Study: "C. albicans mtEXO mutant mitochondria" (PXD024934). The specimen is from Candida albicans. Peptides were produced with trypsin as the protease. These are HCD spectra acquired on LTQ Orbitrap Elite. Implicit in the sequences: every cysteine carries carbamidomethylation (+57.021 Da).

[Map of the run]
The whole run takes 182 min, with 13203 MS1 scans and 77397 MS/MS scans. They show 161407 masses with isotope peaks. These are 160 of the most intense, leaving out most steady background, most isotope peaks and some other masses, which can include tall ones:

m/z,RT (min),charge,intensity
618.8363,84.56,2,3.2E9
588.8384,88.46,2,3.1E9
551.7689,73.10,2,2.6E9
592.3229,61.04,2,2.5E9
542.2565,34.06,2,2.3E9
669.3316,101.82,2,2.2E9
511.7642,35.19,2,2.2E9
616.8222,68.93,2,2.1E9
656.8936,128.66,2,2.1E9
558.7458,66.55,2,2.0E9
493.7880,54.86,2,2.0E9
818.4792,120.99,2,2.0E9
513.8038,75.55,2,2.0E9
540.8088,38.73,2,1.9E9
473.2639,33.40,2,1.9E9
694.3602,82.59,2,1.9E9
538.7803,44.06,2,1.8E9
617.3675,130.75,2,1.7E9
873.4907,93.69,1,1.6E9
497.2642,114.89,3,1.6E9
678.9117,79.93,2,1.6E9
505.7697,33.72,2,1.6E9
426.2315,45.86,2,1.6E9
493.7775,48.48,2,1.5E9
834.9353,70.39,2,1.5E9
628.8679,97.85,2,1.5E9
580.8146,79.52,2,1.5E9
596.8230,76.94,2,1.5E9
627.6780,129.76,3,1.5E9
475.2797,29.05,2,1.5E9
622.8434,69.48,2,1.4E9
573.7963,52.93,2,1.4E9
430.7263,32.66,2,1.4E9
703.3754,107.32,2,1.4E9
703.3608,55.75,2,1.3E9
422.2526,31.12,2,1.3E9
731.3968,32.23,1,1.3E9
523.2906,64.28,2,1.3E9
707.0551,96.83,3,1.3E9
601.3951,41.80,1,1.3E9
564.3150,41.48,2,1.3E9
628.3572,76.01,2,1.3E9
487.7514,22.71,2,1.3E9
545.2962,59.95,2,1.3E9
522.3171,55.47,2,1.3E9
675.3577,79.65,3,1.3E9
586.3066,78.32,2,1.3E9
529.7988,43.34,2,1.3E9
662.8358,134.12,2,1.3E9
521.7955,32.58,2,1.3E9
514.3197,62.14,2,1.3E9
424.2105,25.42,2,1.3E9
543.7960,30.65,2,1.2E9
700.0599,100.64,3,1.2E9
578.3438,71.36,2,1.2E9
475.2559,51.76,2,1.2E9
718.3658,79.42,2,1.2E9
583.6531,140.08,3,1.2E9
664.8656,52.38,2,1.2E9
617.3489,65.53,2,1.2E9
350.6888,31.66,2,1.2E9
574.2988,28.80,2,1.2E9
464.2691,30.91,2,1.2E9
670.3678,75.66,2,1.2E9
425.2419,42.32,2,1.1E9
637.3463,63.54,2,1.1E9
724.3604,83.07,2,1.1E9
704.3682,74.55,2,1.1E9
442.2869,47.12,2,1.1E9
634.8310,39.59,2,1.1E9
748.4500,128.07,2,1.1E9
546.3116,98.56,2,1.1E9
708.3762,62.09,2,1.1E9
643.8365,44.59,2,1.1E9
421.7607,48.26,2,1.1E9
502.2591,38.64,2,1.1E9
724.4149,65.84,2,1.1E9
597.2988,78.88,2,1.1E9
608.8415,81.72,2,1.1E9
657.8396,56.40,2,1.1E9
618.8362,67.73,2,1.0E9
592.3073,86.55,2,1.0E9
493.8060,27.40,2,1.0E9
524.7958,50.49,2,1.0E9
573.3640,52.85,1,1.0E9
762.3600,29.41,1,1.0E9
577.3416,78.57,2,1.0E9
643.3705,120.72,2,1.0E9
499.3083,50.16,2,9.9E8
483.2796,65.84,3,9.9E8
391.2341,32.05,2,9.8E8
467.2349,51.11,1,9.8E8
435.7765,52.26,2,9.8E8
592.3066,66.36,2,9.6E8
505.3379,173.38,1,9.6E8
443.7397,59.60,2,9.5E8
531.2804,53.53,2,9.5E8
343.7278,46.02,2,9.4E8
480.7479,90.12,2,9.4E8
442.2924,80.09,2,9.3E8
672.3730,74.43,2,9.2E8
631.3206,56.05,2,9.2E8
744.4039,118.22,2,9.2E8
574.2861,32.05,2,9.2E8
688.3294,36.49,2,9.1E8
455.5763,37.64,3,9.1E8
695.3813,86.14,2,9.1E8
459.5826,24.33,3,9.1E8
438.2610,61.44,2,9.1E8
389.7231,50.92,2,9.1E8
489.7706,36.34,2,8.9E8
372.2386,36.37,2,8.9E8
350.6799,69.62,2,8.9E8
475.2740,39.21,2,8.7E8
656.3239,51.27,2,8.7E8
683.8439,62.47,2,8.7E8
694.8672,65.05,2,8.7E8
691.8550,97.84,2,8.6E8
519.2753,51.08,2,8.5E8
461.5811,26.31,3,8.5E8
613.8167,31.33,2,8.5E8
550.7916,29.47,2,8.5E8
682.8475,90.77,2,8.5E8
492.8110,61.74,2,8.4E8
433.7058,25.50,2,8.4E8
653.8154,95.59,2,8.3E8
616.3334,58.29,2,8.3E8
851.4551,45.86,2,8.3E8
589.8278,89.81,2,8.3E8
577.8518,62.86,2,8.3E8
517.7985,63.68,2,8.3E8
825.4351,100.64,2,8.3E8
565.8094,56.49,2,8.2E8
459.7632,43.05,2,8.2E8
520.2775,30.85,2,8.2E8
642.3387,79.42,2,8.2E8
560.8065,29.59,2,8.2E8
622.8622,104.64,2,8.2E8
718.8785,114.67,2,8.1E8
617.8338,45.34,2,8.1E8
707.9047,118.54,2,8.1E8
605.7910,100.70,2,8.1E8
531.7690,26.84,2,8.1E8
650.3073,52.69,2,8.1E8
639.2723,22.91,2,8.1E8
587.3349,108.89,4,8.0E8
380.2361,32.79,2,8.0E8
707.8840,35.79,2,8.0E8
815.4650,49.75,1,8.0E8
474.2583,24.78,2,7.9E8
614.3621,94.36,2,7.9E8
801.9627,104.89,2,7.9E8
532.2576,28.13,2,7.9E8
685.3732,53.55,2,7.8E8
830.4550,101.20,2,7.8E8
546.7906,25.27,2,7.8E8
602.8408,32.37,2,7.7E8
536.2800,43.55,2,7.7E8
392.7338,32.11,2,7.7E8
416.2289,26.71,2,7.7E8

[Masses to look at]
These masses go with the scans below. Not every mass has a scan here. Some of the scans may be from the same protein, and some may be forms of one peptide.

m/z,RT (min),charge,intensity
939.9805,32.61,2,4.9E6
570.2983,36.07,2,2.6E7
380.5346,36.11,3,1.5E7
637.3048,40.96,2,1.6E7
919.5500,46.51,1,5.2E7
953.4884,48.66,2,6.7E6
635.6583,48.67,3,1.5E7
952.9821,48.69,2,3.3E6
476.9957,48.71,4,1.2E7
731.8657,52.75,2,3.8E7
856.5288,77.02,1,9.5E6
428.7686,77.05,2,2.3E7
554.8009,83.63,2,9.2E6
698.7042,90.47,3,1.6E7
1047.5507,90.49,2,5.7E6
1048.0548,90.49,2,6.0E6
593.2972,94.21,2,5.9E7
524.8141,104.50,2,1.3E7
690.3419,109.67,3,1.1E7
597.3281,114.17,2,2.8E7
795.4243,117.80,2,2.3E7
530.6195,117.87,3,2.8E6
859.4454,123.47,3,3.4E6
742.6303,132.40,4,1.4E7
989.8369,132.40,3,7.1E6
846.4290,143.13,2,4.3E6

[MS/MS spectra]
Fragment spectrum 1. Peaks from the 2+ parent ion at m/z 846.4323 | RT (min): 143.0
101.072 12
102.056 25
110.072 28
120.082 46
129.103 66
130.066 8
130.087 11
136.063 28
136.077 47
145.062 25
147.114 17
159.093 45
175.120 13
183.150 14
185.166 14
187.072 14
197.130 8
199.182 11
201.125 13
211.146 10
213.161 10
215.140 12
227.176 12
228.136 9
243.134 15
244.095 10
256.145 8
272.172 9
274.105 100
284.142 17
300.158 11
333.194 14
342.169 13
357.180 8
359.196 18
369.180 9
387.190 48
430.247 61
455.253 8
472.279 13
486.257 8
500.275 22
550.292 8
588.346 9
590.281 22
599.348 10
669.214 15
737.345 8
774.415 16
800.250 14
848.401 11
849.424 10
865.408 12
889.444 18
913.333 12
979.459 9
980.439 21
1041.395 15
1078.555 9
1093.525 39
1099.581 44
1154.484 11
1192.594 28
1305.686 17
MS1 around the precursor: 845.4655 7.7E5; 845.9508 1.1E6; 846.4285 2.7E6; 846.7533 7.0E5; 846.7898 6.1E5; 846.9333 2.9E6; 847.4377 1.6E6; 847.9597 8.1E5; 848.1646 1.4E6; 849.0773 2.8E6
Match: SGEILVLDQFCPWK
ID confidence: 99%
Other possibilities: n/a
Source protein: Uncharacterized protein (CAALFM_C101910WA, A0A1D8PCL4)
Explained peaks:
147.11,y1
333.19,y2
430.25,y3
590.28,y4
737.35,y5
865.41,y6
980.44,y7
1093.53,y8
1192.59,y9
1305.69,y10
145.06,b2
274.11,b3
387.19,b4
500.28,b5
599.35,b6
129.10,y1-H2O
130.09,y1-NH3
369.18,b4-H2O
359.20,a4
472.28,a5
185.17,int LV-CO
187.07,int GE
199.18,int IL-CO
213.16,int LV
215.14,int EI-CO
227.18,int IL
243.13,int EI
244.10,int DQ
256.15,int PW-CO
284.14,int PW
300.16,int GEI
357.18,int LDQ
101.07,Imm-Q
102.06,Imm-E
120.08,Imm-F
159.09,Imm-W

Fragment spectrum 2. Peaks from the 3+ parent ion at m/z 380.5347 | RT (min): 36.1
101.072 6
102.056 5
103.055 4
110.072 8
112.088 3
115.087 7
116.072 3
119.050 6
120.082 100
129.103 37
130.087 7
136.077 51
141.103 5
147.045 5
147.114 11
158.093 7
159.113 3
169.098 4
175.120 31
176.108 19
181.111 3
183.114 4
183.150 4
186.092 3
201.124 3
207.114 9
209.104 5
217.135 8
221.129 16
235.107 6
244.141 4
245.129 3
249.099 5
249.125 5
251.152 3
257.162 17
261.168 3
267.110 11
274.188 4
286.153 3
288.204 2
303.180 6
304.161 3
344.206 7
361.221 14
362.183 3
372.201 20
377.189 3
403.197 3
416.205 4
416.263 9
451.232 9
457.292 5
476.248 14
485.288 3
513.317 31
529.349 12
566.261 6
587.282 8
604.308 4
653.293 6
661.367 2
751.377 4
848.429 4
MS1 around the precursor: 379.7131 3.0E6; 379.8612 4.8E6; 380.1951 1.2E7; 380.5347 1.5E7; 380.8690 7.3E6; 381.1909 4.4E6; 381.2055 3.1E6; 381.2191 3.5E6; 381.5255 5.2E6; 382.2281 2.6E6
Match: YKPFQDSVR
ID confidence: 99%
Other possibilities: n/a
Source protein: Phosphatidylinositol-3-phosphatase (SAC1, A0A1D8PEV5)
Explained peaks:
175.12,y1
274.19,y2
361.22,y3
181.11,y3²⁺
476.25,y4
604.31,y5
751.38,y6
848.43,y7
158.09,y1-NH3
257.16,y2-NH3
587.28,y5-NH3
416.21,y7-NH3²⁺
217.14,int PF-CO
245.13,int PF
101.07,Imm-Q
112.09,Imm-R-NH3
120.08,Imm-F
136.08,Imm-Y

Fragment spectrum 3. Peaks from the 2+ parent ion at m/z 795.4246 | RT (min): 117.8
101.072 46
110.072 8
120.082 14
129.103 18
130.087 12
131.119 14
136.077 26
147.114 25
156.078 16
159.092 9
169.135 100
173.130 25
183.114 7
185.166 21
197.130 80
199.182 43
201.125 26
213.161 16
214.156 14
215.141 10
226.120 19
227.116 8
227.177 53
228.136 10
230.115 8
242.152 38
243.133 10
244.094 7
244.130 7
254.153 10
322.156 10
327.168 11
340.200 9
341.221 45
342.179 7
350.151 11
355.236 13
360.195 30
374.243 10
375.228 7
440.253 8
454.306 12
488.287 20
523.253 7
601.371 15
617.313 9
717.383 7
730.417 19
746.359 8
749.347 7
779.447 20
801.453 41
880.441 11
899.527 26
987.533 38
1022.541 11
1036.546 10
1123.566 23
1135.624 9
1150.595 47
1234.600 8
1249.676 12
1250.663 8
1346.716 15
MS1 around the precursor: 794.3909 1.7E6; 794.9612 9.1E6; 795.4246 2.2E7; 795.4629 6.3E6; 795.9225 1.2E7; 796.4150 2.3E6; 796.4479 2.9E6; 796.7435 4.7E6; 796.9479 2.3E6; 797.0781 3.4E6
Match: GSVPVYWAEINNLK
ID confidence: 99%
Other possibilities: n/a
Source protein: Phosphatidylinositol-3-phosphatase (SAC1, A0A1D8PEV5)
Explained peaks:
147.11,y1
374.24,y3
488.29,y4
601.37,y5
730.42,y6
801.45,y7
987.53,y8
1150.60,y9
1249.68,y10
1346.72,y11
244.13,b3
440.25,b5
129.10,y1-H2O
130.09,y1-NH3
226.12,b3-H2O
342.18,int INN
360.20,int PVY
617.31,int PVYWA
746.36,int PVYWAE
136.08,Imm-Y
159.09,Imm-W
Apparently also in the isolation window: LLIQSGVYDQVVEK, charge 2, m/z 795.94; its peaks: b2 227.18, y3 375.23, y6 717.38, y7 880.44, y10 1123.57

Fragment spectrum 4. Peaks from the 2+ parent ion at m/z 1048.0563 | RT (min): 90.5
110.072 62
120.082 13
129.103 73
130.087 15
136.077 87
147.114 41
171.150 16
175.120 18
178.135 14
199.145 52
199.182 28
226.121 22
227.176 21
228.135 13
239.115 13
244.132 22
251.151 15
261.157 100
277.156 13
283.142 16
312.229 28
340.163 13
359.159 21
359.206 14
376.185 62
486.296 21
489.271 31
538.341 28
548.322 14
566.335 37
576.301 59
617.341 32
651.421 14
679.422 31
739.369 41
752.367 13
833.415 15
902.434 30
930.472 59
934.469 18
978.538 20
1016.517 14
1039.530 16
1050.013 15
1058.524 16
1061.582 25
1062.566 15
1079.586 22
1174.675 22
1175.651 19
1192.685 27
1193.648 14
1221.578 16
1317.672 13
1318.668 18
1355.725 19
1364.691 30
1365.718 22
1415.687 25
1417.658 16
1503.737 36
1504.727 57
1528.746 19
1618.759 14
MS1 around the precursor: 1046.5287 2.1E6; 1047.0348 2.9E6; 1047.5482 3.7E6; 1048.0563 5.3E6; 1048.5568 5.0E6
Match: LLTTHLNNATLYYSIDNK selected as M+1
ID confidence: 99%
Other possibilities: n/a
Source protein: Phosphatidylinositol-3-phosphatase (SAC1, A0A1D8PEV5)
Explained peaks:
147.11,y1
261.16,y2
376.19,y3
489.27,y4
576.30,y5
739.37,y6
902.43,y7
1415.69,y12
833.42,y14²⁺
934.47,y16²⁺
227.18,b2
566.34,b5
679.42,b6
978.54,b9
1079.59,b10
1192.69,b11
1355.73,b12
129.10,y1-H2O
130.09,y1-NH3
244.13,y2-NH3
359.16,y3-NH3
548.32,b5-H2O
1061.58,b10-H2O
1062.57,b10-NH3
1174.68,b11-H2O
1175.65,b11-NH3
199.18,a2
538.34,a5
651.42,a6
228.14,int LN
239.12,int TH
251.15,int HL
277.16,int LY
340.16,int TTH
110.07,Imm-H
136.08,Imm-Y

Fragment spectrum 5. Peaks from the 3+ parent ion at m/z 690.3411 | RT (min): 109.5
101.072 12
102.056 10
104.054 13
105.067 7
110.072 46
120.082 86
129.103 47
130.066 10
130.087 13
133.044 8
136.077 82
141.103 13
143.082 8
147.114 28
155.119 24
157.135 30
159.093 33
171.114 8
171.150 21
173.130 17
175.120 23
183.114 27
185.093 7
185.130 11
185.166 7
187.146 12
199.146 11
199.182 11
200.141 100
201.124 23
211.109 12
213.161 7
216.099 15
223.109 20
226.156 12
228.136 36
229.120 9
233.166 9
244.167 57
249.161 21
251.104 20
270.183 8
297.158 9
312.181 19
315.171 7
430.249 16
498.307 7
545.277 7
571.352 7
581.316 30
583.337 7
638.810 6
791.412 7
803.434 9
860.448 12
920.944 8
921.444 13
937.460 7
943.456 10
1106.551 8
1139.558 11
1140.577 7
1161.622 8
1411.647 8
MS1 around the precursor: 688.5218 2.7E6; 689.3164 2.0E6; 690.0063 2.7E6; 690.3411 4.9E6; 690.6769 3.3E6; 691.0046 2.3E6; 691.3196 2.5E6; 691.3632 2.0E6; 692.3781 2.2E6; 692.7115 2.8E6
Match: NLSYINSHGYQFVDWPK selected as M+1
ID confidence: 98%
Other possibilities: n/a
Source protein: Phosphatidylinositol-3-phosphatase (SAC1, A0A1D8PEV5)
Explained peaks:
147.11,y1
244.17,y2
430.25,y3
545.28,y4
791.41,y6
1139.56,y9
638.81,y10²⁺
920.94,y15²⁺
228.14,b2
315.17,b3
129.10,y1-H2O
130.09,y1-NH3
226.16,y2-H2O
211.11,b2-NH3
297.16,b3-H2O
200.14,a2
173.13,int LS-CO
183.11,int LS-H2O
201.12,int LS
223.11,int SY-CO
251.10,int SY
101.07,Imm-Q
110.07,Imm-H
120.08,Imm-F
136.08,Imm-Y
159.09,Imm-W
921.44,y15²⁺ iso1

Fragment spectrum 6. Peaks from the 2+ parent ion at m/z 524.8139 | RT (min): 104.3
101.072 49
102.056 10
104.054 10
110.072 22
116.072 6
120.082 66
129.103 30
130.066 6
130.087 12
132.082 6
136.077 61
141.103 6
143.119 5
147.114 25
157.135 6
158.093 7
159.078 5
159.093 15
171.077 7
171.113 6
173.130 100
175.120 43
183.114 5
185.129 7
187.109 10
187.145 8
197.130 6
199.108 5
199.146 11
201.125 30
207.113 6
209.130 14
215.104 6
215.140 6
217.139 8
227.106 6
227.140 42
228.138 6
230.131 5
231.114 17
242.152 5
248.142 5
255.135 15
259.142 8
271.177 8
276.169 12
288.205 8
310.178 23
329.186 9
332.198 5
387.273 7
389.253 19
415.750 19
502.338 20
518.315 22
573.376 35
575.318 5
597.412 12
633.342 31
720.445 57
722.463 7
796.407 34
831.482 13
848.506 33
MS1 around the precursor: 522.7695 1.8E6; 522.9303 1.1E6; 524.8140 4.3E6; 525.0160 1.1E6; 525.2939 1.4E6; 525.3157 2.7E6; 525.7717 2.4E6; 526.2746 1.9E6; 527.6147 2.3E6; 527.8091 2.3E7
Match: SLQFALLTR
ID confidence: 99%
Other possibilities: n/a
Source protein: Phosphatidylinositol-3-phosphatase (SAC1, A0A1D8PEV5)
Explained peaks:
175.12,y1
276.17,y2
389.25,y3
502.34,y4
573.38,y5
720.45,y6
848.51,y7
201.13,b2
329.19,b3
158.09,y1-NH3
259.14,y2-NH3
831.48,y7-NH3
415.75,y7-H2O²⁺
183.11,b2-H2O
173.13,a2
157.14,int AL-CO
185.13,int AL
187.15,int LT-CO
197.13,int LT-H2O
215.14,int LT
242.15,int LQ
332.20,int FAL
101.07,Imm-Q
120.08,Imm-F

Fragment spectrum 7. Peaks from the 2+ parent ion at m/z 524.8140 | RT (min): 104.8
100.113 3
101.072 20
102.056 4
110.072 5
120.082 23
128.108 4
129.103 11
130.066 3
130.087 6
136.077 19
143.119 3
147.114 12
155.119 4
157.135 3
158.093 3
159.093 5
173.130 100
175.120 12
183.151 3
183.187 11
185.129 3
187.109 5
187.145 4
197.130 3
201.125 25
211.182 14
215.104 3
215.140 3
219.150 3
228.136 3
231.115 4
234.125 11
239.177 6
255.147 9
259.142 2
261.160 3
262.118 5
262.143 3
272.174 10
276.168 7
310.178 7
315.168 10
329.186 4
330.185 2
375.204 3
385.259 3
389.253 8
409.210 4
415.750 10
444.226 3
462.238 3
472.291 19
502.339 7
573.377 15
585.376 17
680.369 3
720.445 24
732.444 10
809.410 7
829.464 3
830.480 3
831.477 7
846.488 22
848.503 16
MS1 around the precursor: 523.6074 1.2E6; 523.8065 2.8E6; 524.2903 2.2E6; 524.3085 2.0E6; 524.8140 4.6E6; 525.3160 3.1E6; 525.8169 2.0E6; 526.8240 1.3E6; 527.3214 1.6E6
The same precursor as scan 6. The peaks in common include scan 6's b3, y1, y2, y3, y4, y5, y6 and y7.
Match: SLQFALLTR
ID confidence: 99%
Other possibilities: n/a
Source protein: Phosphatidylinositol-3-phosphatase (SAC1, A0A1D8PEV5)
Explained peaks:
175.12,y1
276.17,y2
389.25,y3
502.34,y4
573.38,y5
720.45,y6
848.50,y7
201.13,b2
329.19,b3
158.09,y1-NH3
259.14,y2-NH3
831.48,y7-NH3
415.75,y7-H2O²⁺
472.29,y8-H2O²⁺
173.13,a2
157.14,int AL-CO
185.13,int AL
187.15,int LT-CO
197.13,int LT-H2O
215.14,int LT
101.07,Imm-Q
120.08,Imm-F

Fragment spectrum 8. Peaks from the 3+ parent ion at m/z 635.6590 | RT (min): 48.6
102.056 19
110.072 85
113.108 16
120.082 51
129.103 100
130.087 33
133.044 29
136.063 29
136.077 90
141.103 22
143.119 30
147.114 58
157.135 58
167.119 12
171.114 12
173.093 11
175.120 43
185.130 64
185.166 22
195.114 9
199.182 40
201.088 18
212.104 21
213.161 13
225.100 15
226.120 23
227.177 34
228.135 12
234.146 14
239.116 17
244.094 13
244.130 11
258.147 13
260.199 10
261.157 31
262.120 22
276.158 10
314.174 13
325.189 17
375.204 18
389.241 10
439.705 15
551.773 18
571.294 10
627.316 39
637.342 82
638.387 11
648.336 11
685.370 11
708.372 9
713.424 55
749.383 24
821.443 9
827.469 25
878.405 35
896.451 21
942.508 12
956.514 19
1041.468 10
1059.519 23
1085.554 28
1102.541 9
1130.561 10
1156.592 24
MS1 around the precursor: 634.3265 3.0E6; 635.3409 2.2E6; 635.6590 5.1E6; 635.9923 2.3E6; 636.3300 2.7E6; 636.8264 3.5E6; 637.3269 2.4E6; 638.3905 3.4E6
Match: VLTHSTATDGTHIFYNK
ID confidence: 90%
Other possibilities: n/a
Source protein: a variant or close relative of Phosphatidylinositol-3-phosphatase (SAC1, A0A1D8PEV5)
Explained peaks:
147.11,y1
261.16,y2
571.29,y4
821.44,y6
213.16,b2
129.10,y1-H2O
130.09,y1-NH3
244.13,y2-NH3
185.17,a2
110.07,Imm-H
120.08,Imm-F
136.08,Imm-Y

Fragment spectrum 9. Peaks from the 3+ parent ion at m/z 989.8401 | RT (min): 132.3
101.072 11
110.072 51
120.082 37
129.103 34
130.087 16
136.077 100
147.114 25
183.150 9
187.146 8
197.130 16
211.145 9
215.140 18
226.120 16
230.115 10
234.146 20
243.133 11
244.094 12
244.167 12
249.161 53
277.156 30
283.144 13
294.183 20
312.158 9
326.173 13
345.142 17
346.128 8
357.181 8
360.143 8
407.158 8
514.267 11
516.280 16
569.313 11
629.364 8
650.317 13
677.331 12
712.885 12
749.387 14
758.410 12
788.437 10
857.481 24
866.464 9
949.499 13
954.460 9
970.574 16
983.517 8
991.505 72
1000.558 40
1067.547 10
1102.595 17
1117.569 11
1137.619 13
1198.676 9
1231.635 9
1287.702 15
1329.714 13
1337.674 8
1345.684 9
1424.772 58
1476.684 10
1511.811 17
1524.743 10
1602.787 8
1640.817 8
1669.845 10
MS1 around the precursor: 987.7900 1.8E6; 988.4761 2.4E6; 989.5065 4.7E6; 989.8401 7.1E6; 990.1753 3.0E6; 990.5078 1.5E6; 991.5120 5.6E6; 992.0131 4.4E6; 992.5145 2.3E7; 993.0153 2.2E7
Match: YLTQDLVNNHVGNDFVHPIIYGYFK selected as M+1
ID confidence: 85%
Other possibilities: n/a
Source protein: Phosphatidylinositol-3-phosphatase (SAC1, A0A1D8PEV5)
Explained peaks:
147.11,y1
294.18,y2
514.27,y4
677.33,y5
1000.56,y8
1137.62,y9
569.31,y9²⁺
1669.85,y14
1067.55,y18²⁺
1345.68,y23²⁺
277.16,b2
129.10,y1-H2O
130.09,y1-NH3
983.52,y8-NH3
1337.67,b12-NH3
249.16,a2
183.15,int PI-CO
187.15,int LT-CO
197.13,int LT-H2O
211.15,int PI
215.14,int LT
230.12,int TQ
244.09,int QD
345.14,int TQD
357.18,int QDL
101.07,Imm-Q
110.07,Imm-H
120.08,Imm-F
136.08,Imm-Y

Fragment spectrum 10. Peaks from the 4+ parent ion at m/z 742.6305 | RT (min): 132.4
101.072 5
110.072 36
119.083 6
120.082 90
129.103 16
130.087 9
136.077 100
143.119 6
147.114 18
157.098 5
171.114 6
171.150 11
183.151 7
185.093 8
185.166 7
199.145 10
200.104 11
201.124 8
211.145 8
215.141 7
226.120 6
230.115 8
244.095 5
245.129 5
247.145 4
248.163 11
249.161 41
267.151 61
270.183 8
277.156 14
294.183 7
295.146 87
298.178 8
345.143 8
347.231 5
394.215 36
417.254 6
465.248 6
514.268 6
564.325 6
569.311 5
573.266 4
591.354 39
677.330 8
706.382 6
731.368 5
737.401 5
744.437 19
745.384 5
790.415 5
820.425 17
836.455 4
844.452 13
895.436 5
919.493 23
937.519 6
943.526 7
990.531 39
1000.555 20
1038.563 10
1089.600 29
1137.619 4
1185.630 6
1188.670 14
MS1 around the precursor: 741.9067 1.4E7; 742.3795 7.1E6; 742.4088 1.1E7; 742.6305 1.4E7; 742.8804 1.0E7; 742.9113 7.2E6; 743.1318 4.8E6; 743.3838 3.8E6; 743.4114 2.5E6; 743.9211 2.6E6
Match: YLTQDLVNNHVGNDFVHPIIYGYFK selected as M+1
ID confidence: 80%
Other possibilities: n/a
Source protein: Phosphatidylinositol-3-phosphatase (SAC1, A0A1D8PEV5), if the peptide is right
Explained peaks:
147.11,y1
294.18,y2
514.27,y4
677.33,y5
790.42,y6
1000.56,y8
1137.62,y9
569.31,y9²⁺
277.16,b2
129.10,y1-H2O
130.09,y1-NH3
249.16,a2
345.14,int TQD
101.07,Imm-Q
110.07,Imm-H
120.08,Imm-F
136.08,Imm-Y

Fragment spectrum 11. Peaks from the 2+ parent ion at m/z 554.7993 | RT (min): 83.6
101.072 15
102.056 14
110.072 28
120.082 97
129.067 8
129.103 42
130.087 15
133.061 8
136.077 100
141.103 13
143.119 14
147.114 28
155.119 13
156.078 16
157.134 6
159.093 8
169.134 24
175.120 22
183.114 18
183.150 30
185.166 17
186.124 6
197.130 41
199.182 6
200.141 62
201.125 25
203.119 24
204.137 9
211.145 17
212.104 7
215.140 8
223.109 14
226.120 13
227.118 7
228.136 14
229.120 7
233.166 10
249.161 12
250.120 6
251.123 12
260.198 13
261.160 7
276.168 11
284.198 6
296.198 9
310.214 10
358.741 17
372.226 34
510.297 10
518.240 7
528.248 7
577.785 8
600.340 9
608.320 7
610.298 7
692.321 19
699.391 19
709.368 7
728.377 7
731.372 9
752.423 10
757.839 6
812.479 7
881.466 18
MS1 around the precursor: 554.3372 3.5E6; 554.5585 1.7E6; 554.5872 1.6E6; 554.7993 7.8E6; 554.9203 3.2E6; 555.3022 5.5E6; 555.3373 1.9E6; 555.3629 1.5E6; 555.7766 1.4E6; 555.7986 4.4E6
Match: NLEELSYLK
ID confidence: 99%
Other possibilities: n/a
Source protein: Phosphatidylinositol-3-phosphatase (SAC1, A0A1D8PEV5)
Explained peaks:
147.11,y1
260.20,y2
510.30,y4
752.42,y6
881.47,y7
228.14,b2
129.10,y1-H2O
130.09,y1-NH3
200.14,a2
102.06,Imm-E
136.08,Imm-Y
Apparently also in the isolation window: VPVLPMVPAGK, charge 2, m/z 554.34; its peaks: b2 197.13, y2 204.14, b3 296.20, y4 372.23, y7 699.39, y8 812.48

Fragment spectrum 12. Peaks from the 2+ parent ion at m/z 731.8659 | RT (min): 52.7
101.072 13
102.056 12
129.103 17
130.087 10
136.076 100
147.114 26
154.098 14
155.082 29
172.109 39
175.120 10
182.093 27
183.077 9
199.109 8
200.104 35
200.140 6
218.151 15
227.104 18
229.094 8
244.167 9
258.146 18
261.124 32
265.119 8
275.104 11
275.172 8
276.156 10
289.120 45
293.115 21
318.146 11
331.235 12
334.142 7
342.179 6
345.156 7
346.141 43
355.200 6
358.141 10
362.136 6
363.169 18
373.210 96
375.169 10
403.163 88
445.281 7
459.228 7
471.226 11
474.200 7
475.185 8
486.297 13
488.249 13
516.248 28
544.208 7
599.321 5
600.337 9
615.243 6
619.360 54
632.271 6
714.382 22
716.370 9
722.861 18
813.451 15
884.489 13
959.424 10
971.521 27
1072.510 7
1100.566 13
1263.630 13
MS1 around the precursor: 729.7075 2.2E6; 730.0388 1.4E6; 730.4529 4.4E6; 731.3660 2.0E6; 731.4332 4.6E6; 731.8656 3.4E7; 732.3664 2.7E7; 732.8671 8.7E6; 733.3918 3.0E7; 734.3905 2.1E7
Match: QAYESAVNNLPEK
ID confidence: 99%
Other possibilities: n/a
Source protein: Phosphatidylinositol-3-phosphatase (SAC1, A0A1D8PEV5)
Explained peaks:
147.11,y1
276.16,y2
373.21,y3
486.30,y4
600.34,y5
714.38,y6
813.45,y7
884.49,y8
971.52,y9
1100.57,y10
1263.63,y11
200.10,b2
363.17,b3
129.10,y1-H2O
130.09,y1-NH3
258.15,y2-H2O
355.20,y3-H2O
182.09,b2-H2O
183.08,b2-NH3
345.16,b3-H2O
346.14,b3-NH3
474.20,b4-H2O
475.19,b4-NH3
632.27,b6-H2O
959.42,b9-H2O
1072.51,b10-H2O
101.07,a1
172.11,a2
722.86,precursor-H2O²⁺
199.11,int PE-CO
227.10,int PE
229.09,int NN
265.12,int YE-CO
275.10,int YE-H2O
293.12,int YE
342.18,int NNL
102.06,Imm-E
136.08,Imm-Y

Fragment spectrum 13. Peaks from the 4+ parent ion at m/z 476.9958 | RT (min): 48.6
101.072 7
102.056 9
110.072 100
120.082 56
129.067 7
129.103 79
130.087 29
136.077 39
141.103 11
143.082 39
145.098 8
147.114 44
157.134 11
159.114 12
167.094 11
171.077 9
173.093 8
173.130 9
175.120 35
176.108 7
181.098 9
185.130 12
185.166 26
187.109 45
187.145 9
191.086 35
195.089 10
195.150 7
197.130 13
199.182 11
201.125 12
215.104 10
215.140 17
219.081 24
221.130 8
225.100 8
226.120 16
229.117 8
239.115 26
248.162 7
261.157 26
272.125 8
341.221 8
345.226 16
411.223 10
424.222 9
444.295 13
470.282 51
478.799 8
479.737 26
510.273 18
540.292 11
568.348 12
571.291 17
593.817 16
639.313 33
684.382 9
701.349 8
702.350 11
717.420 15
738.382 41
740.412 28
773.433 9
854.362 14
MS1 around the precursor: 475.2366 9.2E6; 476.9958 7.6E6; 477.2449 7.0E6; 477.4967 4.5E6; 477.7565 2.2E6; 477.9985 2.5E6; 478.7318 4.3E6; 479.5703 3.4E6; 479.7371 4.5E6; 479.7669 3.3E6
Same neutral mass as scan 8, at another charge and at about the same time. Shared peaks include that scan's y1, y2 and y4.
Match: VLTHSTATDGTHIFYNK
ID confidence: 90%
Other possibilities: n/a
Source protein: a variant or close relative of Phosphatidylinositol-3-phosphatase (SAC1, A0A1D8PEV5)
Explained peaks:
147.11,y1
261.16,y2
424.22,y3
571.29,y4
684.38,y5
411.22,y6²⁺
129.10,y1-H2O
130.09,y1-NH3
195.15,b2-H2O
185.17,a2
110.07,Imm-H
120.08,Imm-F
136.08,Imm-Y

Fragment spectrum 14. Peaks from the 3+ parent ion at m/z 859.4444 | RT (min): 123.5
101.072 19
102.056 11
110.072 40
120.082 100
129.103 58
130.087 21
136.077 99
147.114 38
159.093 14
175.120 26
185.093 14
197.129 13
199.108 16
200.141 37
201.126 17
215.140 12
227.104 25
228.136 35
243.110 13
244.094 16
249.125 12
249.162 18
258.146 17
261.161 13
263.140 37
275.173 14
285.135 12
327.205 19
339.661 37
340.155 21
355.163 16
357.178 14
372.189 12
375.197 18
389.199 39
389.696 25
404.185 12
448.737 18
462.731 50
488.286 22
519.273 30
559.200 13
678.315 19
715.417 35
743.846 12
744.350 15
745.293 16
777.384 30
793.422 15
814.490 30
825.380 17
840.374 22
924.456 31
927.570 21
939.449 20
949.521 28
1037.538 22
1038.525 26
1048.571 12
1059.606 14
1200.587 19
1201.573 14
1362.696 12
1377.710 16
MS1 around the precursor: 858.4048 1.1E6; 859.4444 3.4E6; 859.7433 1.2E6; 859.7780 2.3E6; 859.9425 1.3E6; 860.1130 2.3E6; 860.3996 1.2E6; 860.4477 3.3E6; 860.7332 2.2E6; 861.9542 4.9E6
Match: HFHQQVFLYGDNYLVNLVNQK
ID confidence: 99%
Other possibilities: n/a
Source protein: Phosphatidylinositol-3-phosphatase (SAC1, A0A1D8PEV5)
Explained peaks:
147.11,y1
275.17,y2
488.29,y4
715.42,y6
814.49,y7
927.57,y8
285.14,b2
678.32,b5
339.66,b5²⁺
777.38,b6
389.20,b6²⁺
924.46,b7
462.73,b7²⁺
1037.54,b8
519.27,b8²⁺
743.85,b12²⁺
825.38,b13²⁺
129.10,y1-H2O
130.09,y1-NH3
258.15,y2-NH3
372.19,y3-NH3
404.19,b3-H2O
200.14,int QV-CO
228.14,int QV
243.11,int NQ
261.16,int FL
327.21,int LVN
101.07,Imm-Q
110.07,Imm-H
120.08,Imm-F
136.08,Imm-Y
744.35,b12²⁺ iso1

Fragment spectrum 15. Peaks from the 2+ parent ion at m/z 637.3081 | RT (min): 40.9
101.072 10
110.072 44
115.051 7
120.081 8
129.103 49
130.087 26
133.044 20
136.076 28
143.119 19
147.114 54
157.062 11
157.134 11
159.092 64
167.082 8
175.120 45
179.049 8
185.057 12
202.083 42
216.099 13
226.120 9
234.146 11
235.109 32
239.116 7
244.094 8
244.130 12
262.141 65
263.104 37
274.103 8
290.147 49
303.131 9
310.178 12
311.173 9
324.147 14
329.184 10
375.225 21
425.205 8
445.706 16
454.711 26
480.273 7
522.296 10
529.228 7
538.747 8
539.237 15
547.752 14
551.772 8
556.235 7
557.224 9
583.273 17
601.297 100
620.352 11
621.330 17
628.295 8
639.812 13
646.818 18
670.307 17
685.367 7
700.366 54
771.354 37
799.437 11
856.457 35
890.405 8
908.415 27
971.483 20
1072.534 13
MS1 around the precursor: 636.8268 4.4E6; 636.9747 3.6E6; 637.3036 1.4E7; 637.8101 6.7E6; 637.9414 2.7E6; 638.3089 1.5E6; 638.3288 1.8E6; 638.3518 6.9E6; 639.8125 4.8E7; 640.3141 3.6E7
Match: SNTDGVVPVDDR
ID confidence: 99%
Other possibilities: n/a
Source protein: a variant or close relative of Phosphatidylinositol-3-phosphatase (SAC1, A0A1D8PEV5)
Explained peaks:
175.12,y1
290.15,y2
601.30,y5
700.37,y6
799.44,y7
856.46,y8
971.48,y9
1072.53,y10
202.08,b2
303.13,b3
185.06,b2-NH3
556.24,b6-H2O
557.22,b6-NH3
274.10,int TDG

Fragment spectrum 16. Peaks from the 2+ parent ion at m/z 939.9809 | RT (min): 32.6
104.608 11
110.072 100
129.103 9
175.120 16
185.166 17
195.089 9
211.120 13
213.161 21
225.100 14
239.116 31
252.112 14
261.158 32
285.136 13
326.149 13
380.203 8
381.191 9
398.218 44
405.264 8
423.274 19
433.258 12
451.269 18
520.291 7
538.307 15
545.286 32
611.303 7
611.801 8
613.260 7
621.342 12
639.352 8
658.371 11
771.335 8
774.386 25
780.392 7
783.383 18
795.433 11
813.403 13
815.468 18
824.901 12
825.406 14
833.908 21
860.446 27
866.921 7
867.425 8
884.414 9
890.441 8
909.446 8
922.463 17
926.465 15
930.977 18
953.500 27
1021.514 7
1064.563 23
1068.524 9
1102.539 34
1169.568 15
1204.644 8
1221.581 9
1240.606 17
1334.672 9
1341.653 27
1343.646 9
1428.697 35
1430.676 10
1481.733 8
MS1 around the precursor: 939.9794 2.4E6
Match: VLTHSTATDGTHIFHNK
ID confidence: 99%
Other possibilities: n/a
Source protein: Phosphatidylinositol-3-phosphatase (SAC1, A0A1D8PEV5)
Explained peaks:
261.16,y2
398.22,y3
545.29,y4
658.37,y5
795.43,y6
953.50,y8
1068.52,y9
1169.57,y10
1240.61,y11
1341.65,y12
1428.70,y13
783.38,y14²⁺
833.91,y15²⁺
890.44,y16²⁺
213.16,b2
451.27,b4
538.31,b5
639.35,b6
926.47,b9
1221.58,b12
611.30,b12²⁺
1334.67,b13
1481.73,b14
866.92,b16²⁺
129.10,y1-H2O
381.19,y3-NH3
611.80,y11-H2O²⁺
774.39,y14-H2O²⁺
824.90,y15-H2O²⁺
825.41,y15-NH3²⁺
433.26,b4-H2O
520.29,b5-H2O
621.34,b6-H2O
185.17,a2
423.27,a4
930.98,precursor-H2O²⁺
211.12,int TH-CO
225.10,int HS
239.12,int TH
252.11,int HN
285.14,int FH
326.15,int THS
110.07,Imm-H
867.43,b16²⁺ iso1

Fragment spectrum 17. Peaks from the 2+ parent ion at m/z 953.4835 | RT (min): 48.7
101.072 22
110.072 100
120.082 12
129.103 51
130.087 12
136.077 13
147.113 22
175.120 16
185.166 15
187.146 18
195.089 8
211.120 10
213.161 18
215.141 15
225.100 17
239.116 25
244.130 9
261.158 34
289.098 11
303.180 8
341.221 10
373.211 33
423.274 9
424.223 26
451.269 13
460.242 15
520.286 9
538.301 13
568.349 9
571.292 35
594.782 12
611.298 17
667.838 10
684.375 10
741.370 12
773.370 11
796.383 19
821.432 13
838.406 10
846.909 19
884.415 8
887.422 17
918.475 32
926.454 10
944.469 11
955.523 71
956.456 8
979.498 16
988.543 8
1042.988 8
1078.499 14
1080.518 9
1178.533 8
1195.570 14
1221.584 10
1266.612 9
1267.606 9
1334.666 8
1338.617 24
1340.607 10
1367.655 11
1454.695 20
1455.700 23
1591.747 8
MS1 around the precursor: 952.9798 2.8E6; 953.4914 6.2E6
Match: VLTHSTATDGTHIFYNK selected as M+1
ID confidence: 99%
Other possibilities: n/a
Source protein: a variant or close relative of Phosphatidylinositol-3-phosphatase (SAC1, A0A1D8PEV5)
Explained peaks:
147.11,y1
261.16,y2
424.22,y3
571.29,y4
684.38,y5
821.43,y6
979.50,y8
1195.57,y10
1266.61,y11
1367.66,y12
1454.70,y13
1591.75,y14
796.38,y14²⁺
846.91,y15²⁺
213.16,b2
451.27,b4
538.30,b5
926.45,b9
1221.58,b12
611.30,b12²⁺
1334.67,b13
667.84,b13²⁺
741.37,b14²⁺
129.10,y1-H2O
130.09,y1-NH3
244.13,y2-NH3
1178.53,y10-NH3
838.41,y15-NH3²⁺
520.29,b5-H2O
185.17,a2
423.27,a4
944.47,precursor-NH3²⁺
187.15,int LT-CO
211.12,int TH-CO
215.14,int LT
225.10,int HS
239.12,int TH
110.07,Imm-H
120.08,Imm-F
136.08,Imm-Y
1267.61,y11 iso1
1455.70,y13 iso1

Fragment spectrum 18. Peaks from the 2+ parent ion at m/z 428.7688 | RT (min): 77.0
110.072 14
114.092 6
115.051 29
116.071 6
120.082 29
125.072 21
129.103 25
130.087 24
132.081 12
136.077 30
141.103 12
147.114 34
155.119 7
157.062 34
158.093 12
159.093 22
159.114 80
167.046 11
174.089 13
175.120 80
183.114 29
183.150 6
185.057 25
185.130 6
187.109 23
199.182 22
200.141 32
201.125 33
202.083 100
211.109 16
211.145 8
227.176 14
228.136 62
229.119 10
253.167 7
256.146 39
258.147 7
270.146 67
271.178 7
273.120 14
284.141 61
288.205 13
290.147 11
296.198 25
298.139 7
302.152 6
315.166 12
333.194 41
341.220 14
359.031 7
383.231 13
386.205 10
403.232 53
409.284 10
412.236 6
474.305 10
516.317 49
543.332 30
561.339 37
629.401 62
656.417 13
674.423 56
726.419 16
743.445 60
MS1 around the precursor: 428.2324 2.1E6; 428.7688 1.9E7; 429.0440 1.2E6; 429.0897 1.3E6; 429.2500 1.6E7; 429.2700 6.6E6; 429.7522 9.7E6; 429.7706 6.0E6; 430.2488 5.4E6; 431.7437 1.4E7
Match: INLLLDR
ID confidence: 99%
Other possibilities: n/a
Source protein: Phosphatidylinositol-3-phosphatase (SAC1, A0A1D8PEV5)
Explained peaks:
175.12,y1
290.15,y2
403.23,y3
516.32,y4
629.40,y5
743.45,y6
228.14,b2
341.22,b3
158.09,y1-NH3
273.12,y2-NH3
386.21,y3-NH3
726.42,y6-NH3
211.11,b2-NH3
200.14,a2

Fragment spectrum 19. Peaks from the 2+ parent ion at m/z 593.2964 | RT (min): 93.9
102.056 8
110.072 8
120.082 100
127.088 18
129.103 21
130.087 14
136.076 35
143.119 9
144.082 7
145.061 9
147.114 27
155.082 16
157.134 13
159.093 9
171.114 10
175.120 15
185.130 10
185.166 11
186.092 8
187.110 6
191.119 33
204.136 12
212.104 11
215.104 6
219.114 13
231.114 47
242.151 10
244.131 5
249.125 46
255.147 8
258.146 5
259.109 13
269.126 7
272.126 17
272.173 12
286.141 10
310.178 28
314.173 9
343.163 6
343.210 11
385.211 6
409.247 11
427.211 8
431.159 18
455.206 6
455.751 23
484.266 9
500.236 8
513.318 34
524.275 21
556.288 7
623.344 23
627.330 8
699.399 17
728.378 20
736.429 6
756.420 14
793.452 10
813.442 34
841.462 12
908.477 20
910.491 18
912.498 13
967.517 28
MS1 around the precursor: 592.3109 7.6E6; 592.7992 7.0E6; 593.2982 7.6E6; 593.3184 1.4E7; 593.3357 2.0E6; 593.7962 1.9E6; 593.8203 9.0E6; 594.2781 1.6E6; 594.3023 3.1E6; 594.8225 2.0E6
Match: no reliable match
Part of the spectrum fits: AFGPGGWGLAPR, charge 2, m/z 593.32; its peaks: y1 175.12, b2 219.11, y2 272.17, y3 343.21, y5 513.32, y7 756.42, y8 813.44, y9 910.49, y10 967.52

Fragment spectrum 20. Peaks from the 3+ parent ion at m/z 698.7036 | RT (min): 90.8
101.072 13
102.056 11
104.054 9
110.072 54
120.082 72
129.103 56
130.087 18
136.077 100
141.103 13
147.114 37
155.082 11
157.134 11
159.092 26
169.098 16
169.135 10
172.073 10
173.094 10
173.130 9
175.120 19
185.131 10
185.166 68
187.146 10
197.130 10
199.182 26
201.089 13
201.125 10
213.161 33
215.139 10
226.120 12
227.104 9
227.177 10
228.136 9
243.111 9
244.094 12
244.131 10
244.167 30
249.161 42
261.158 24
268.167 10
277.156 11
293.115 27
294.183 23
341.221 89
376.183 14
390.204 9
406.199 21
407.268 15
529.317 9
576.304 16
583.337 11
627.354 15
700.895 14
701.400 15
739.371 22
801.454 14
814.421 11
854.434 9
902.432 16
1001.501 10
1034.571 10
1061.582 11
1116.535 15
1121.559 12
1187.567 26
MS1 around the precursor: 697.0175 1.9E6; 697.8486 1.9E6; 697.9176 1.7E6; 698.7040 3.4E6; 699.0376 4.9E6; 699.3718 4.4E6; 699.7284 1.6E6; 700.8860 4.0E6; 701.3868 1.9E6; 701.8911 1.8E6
Match: LLTTHLNNATLYYSIDNK
ID confidence: 90%
Other possibilities: n/a
Source protein: Phosphatidylinositol-3-phosphatase (SAC1, A0A1D8PEV5)
Explained peaks:
147.11,y1
261.16,y2
376.18,y3
576.30,y5
739.37,y6
902.43,y7
227.18,b2
129.10,y1-H2O
130.09,y1-NH3
244.13,y2-NH3
1061.58,b10-H2O
199.18,a2
110.07,Imm-H
136.08,Imm-Y

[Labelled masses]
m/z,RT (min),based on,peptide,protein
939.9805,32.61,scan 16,VLTHSTATDGTHIFHNK,SAC1
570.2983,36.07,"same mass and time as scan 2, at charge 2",YKPFQDSVR,SAC1
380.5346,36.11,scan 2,YKPFQDSVR,SAC1
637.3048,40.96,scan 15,SNTDGVVPVDDR,a variant or close relative of SAC1
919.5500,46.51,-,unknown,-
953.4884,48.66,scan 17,VLTHSTATDGTHIFYNK selected as M+1,a variant or close relative of SAC1
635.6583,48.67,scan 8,VLTHSTATDGTHIFYNK,a variant or close relative of SAC1
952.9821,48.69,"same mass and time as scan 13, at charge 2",VLTHSTATDGTHIFYNK,a variant or close relative of SAC1
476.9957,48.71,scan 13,VLTHSTATDGTHIFYNK,a variant or close relative of SAC1
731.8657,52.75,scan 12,QAYESAVNNLPEK,SAC1
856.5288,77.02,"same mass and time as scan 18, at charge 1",INLLLDR,SAC1
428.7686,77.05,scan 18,INLLLDR,SAC1
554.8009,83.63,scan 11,NLEELSYLK,SAC1
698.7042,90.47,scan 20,LLTTHLNNATLYYSIDNK,SAC1
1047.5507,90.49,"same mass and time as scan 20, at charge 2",LLTTHLNNATLYYSIDNK,SAC1
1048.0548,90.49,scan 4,LLTTHLNNATLYYSIDNK selected as M+1,SAC1
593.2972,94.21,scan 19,unknown,-
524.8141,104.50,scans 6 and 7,SLQFALLTR,SAC1
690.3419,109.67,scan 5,NLSYINSHGYQFVDWPK selected as M+1,SAC1
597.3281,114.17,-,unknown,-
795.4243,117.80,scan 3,GSVPVYWAEINNLK,SAC1
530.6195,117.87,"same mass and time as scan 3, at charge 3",GSVPVYWAEINNLK,SAC1
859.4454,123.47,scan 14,HFHQQVFLYGDNYLVNLVNQK,SAC1
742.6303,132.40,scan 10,YLTQDLVNNHVGNDFVHPIIYGYFK selected as M+1 (uncertain),"SAC1, if the peptide is right"
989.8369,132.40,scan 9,YLTQDLVNNHVGNDFVHPIIYGYFK selected as M+1,SAC1
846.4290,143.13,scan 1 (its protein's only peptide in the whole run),SGEILVLDQFCPWK,Uncharacterized protein (A0A1D8PCL4) (rests on one peptide)

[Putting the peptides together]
- Scans 2, 3, 4, 5, 6, 7, 8, 9, 11, 12, 13, 14, 15, 16, 17, 18 and 20: 13 peptides of Phosphatidylinositol-3-phosphatase (SAC1, A0A1D8PEV5) or of its close relatives. Scan 10 may belong here too.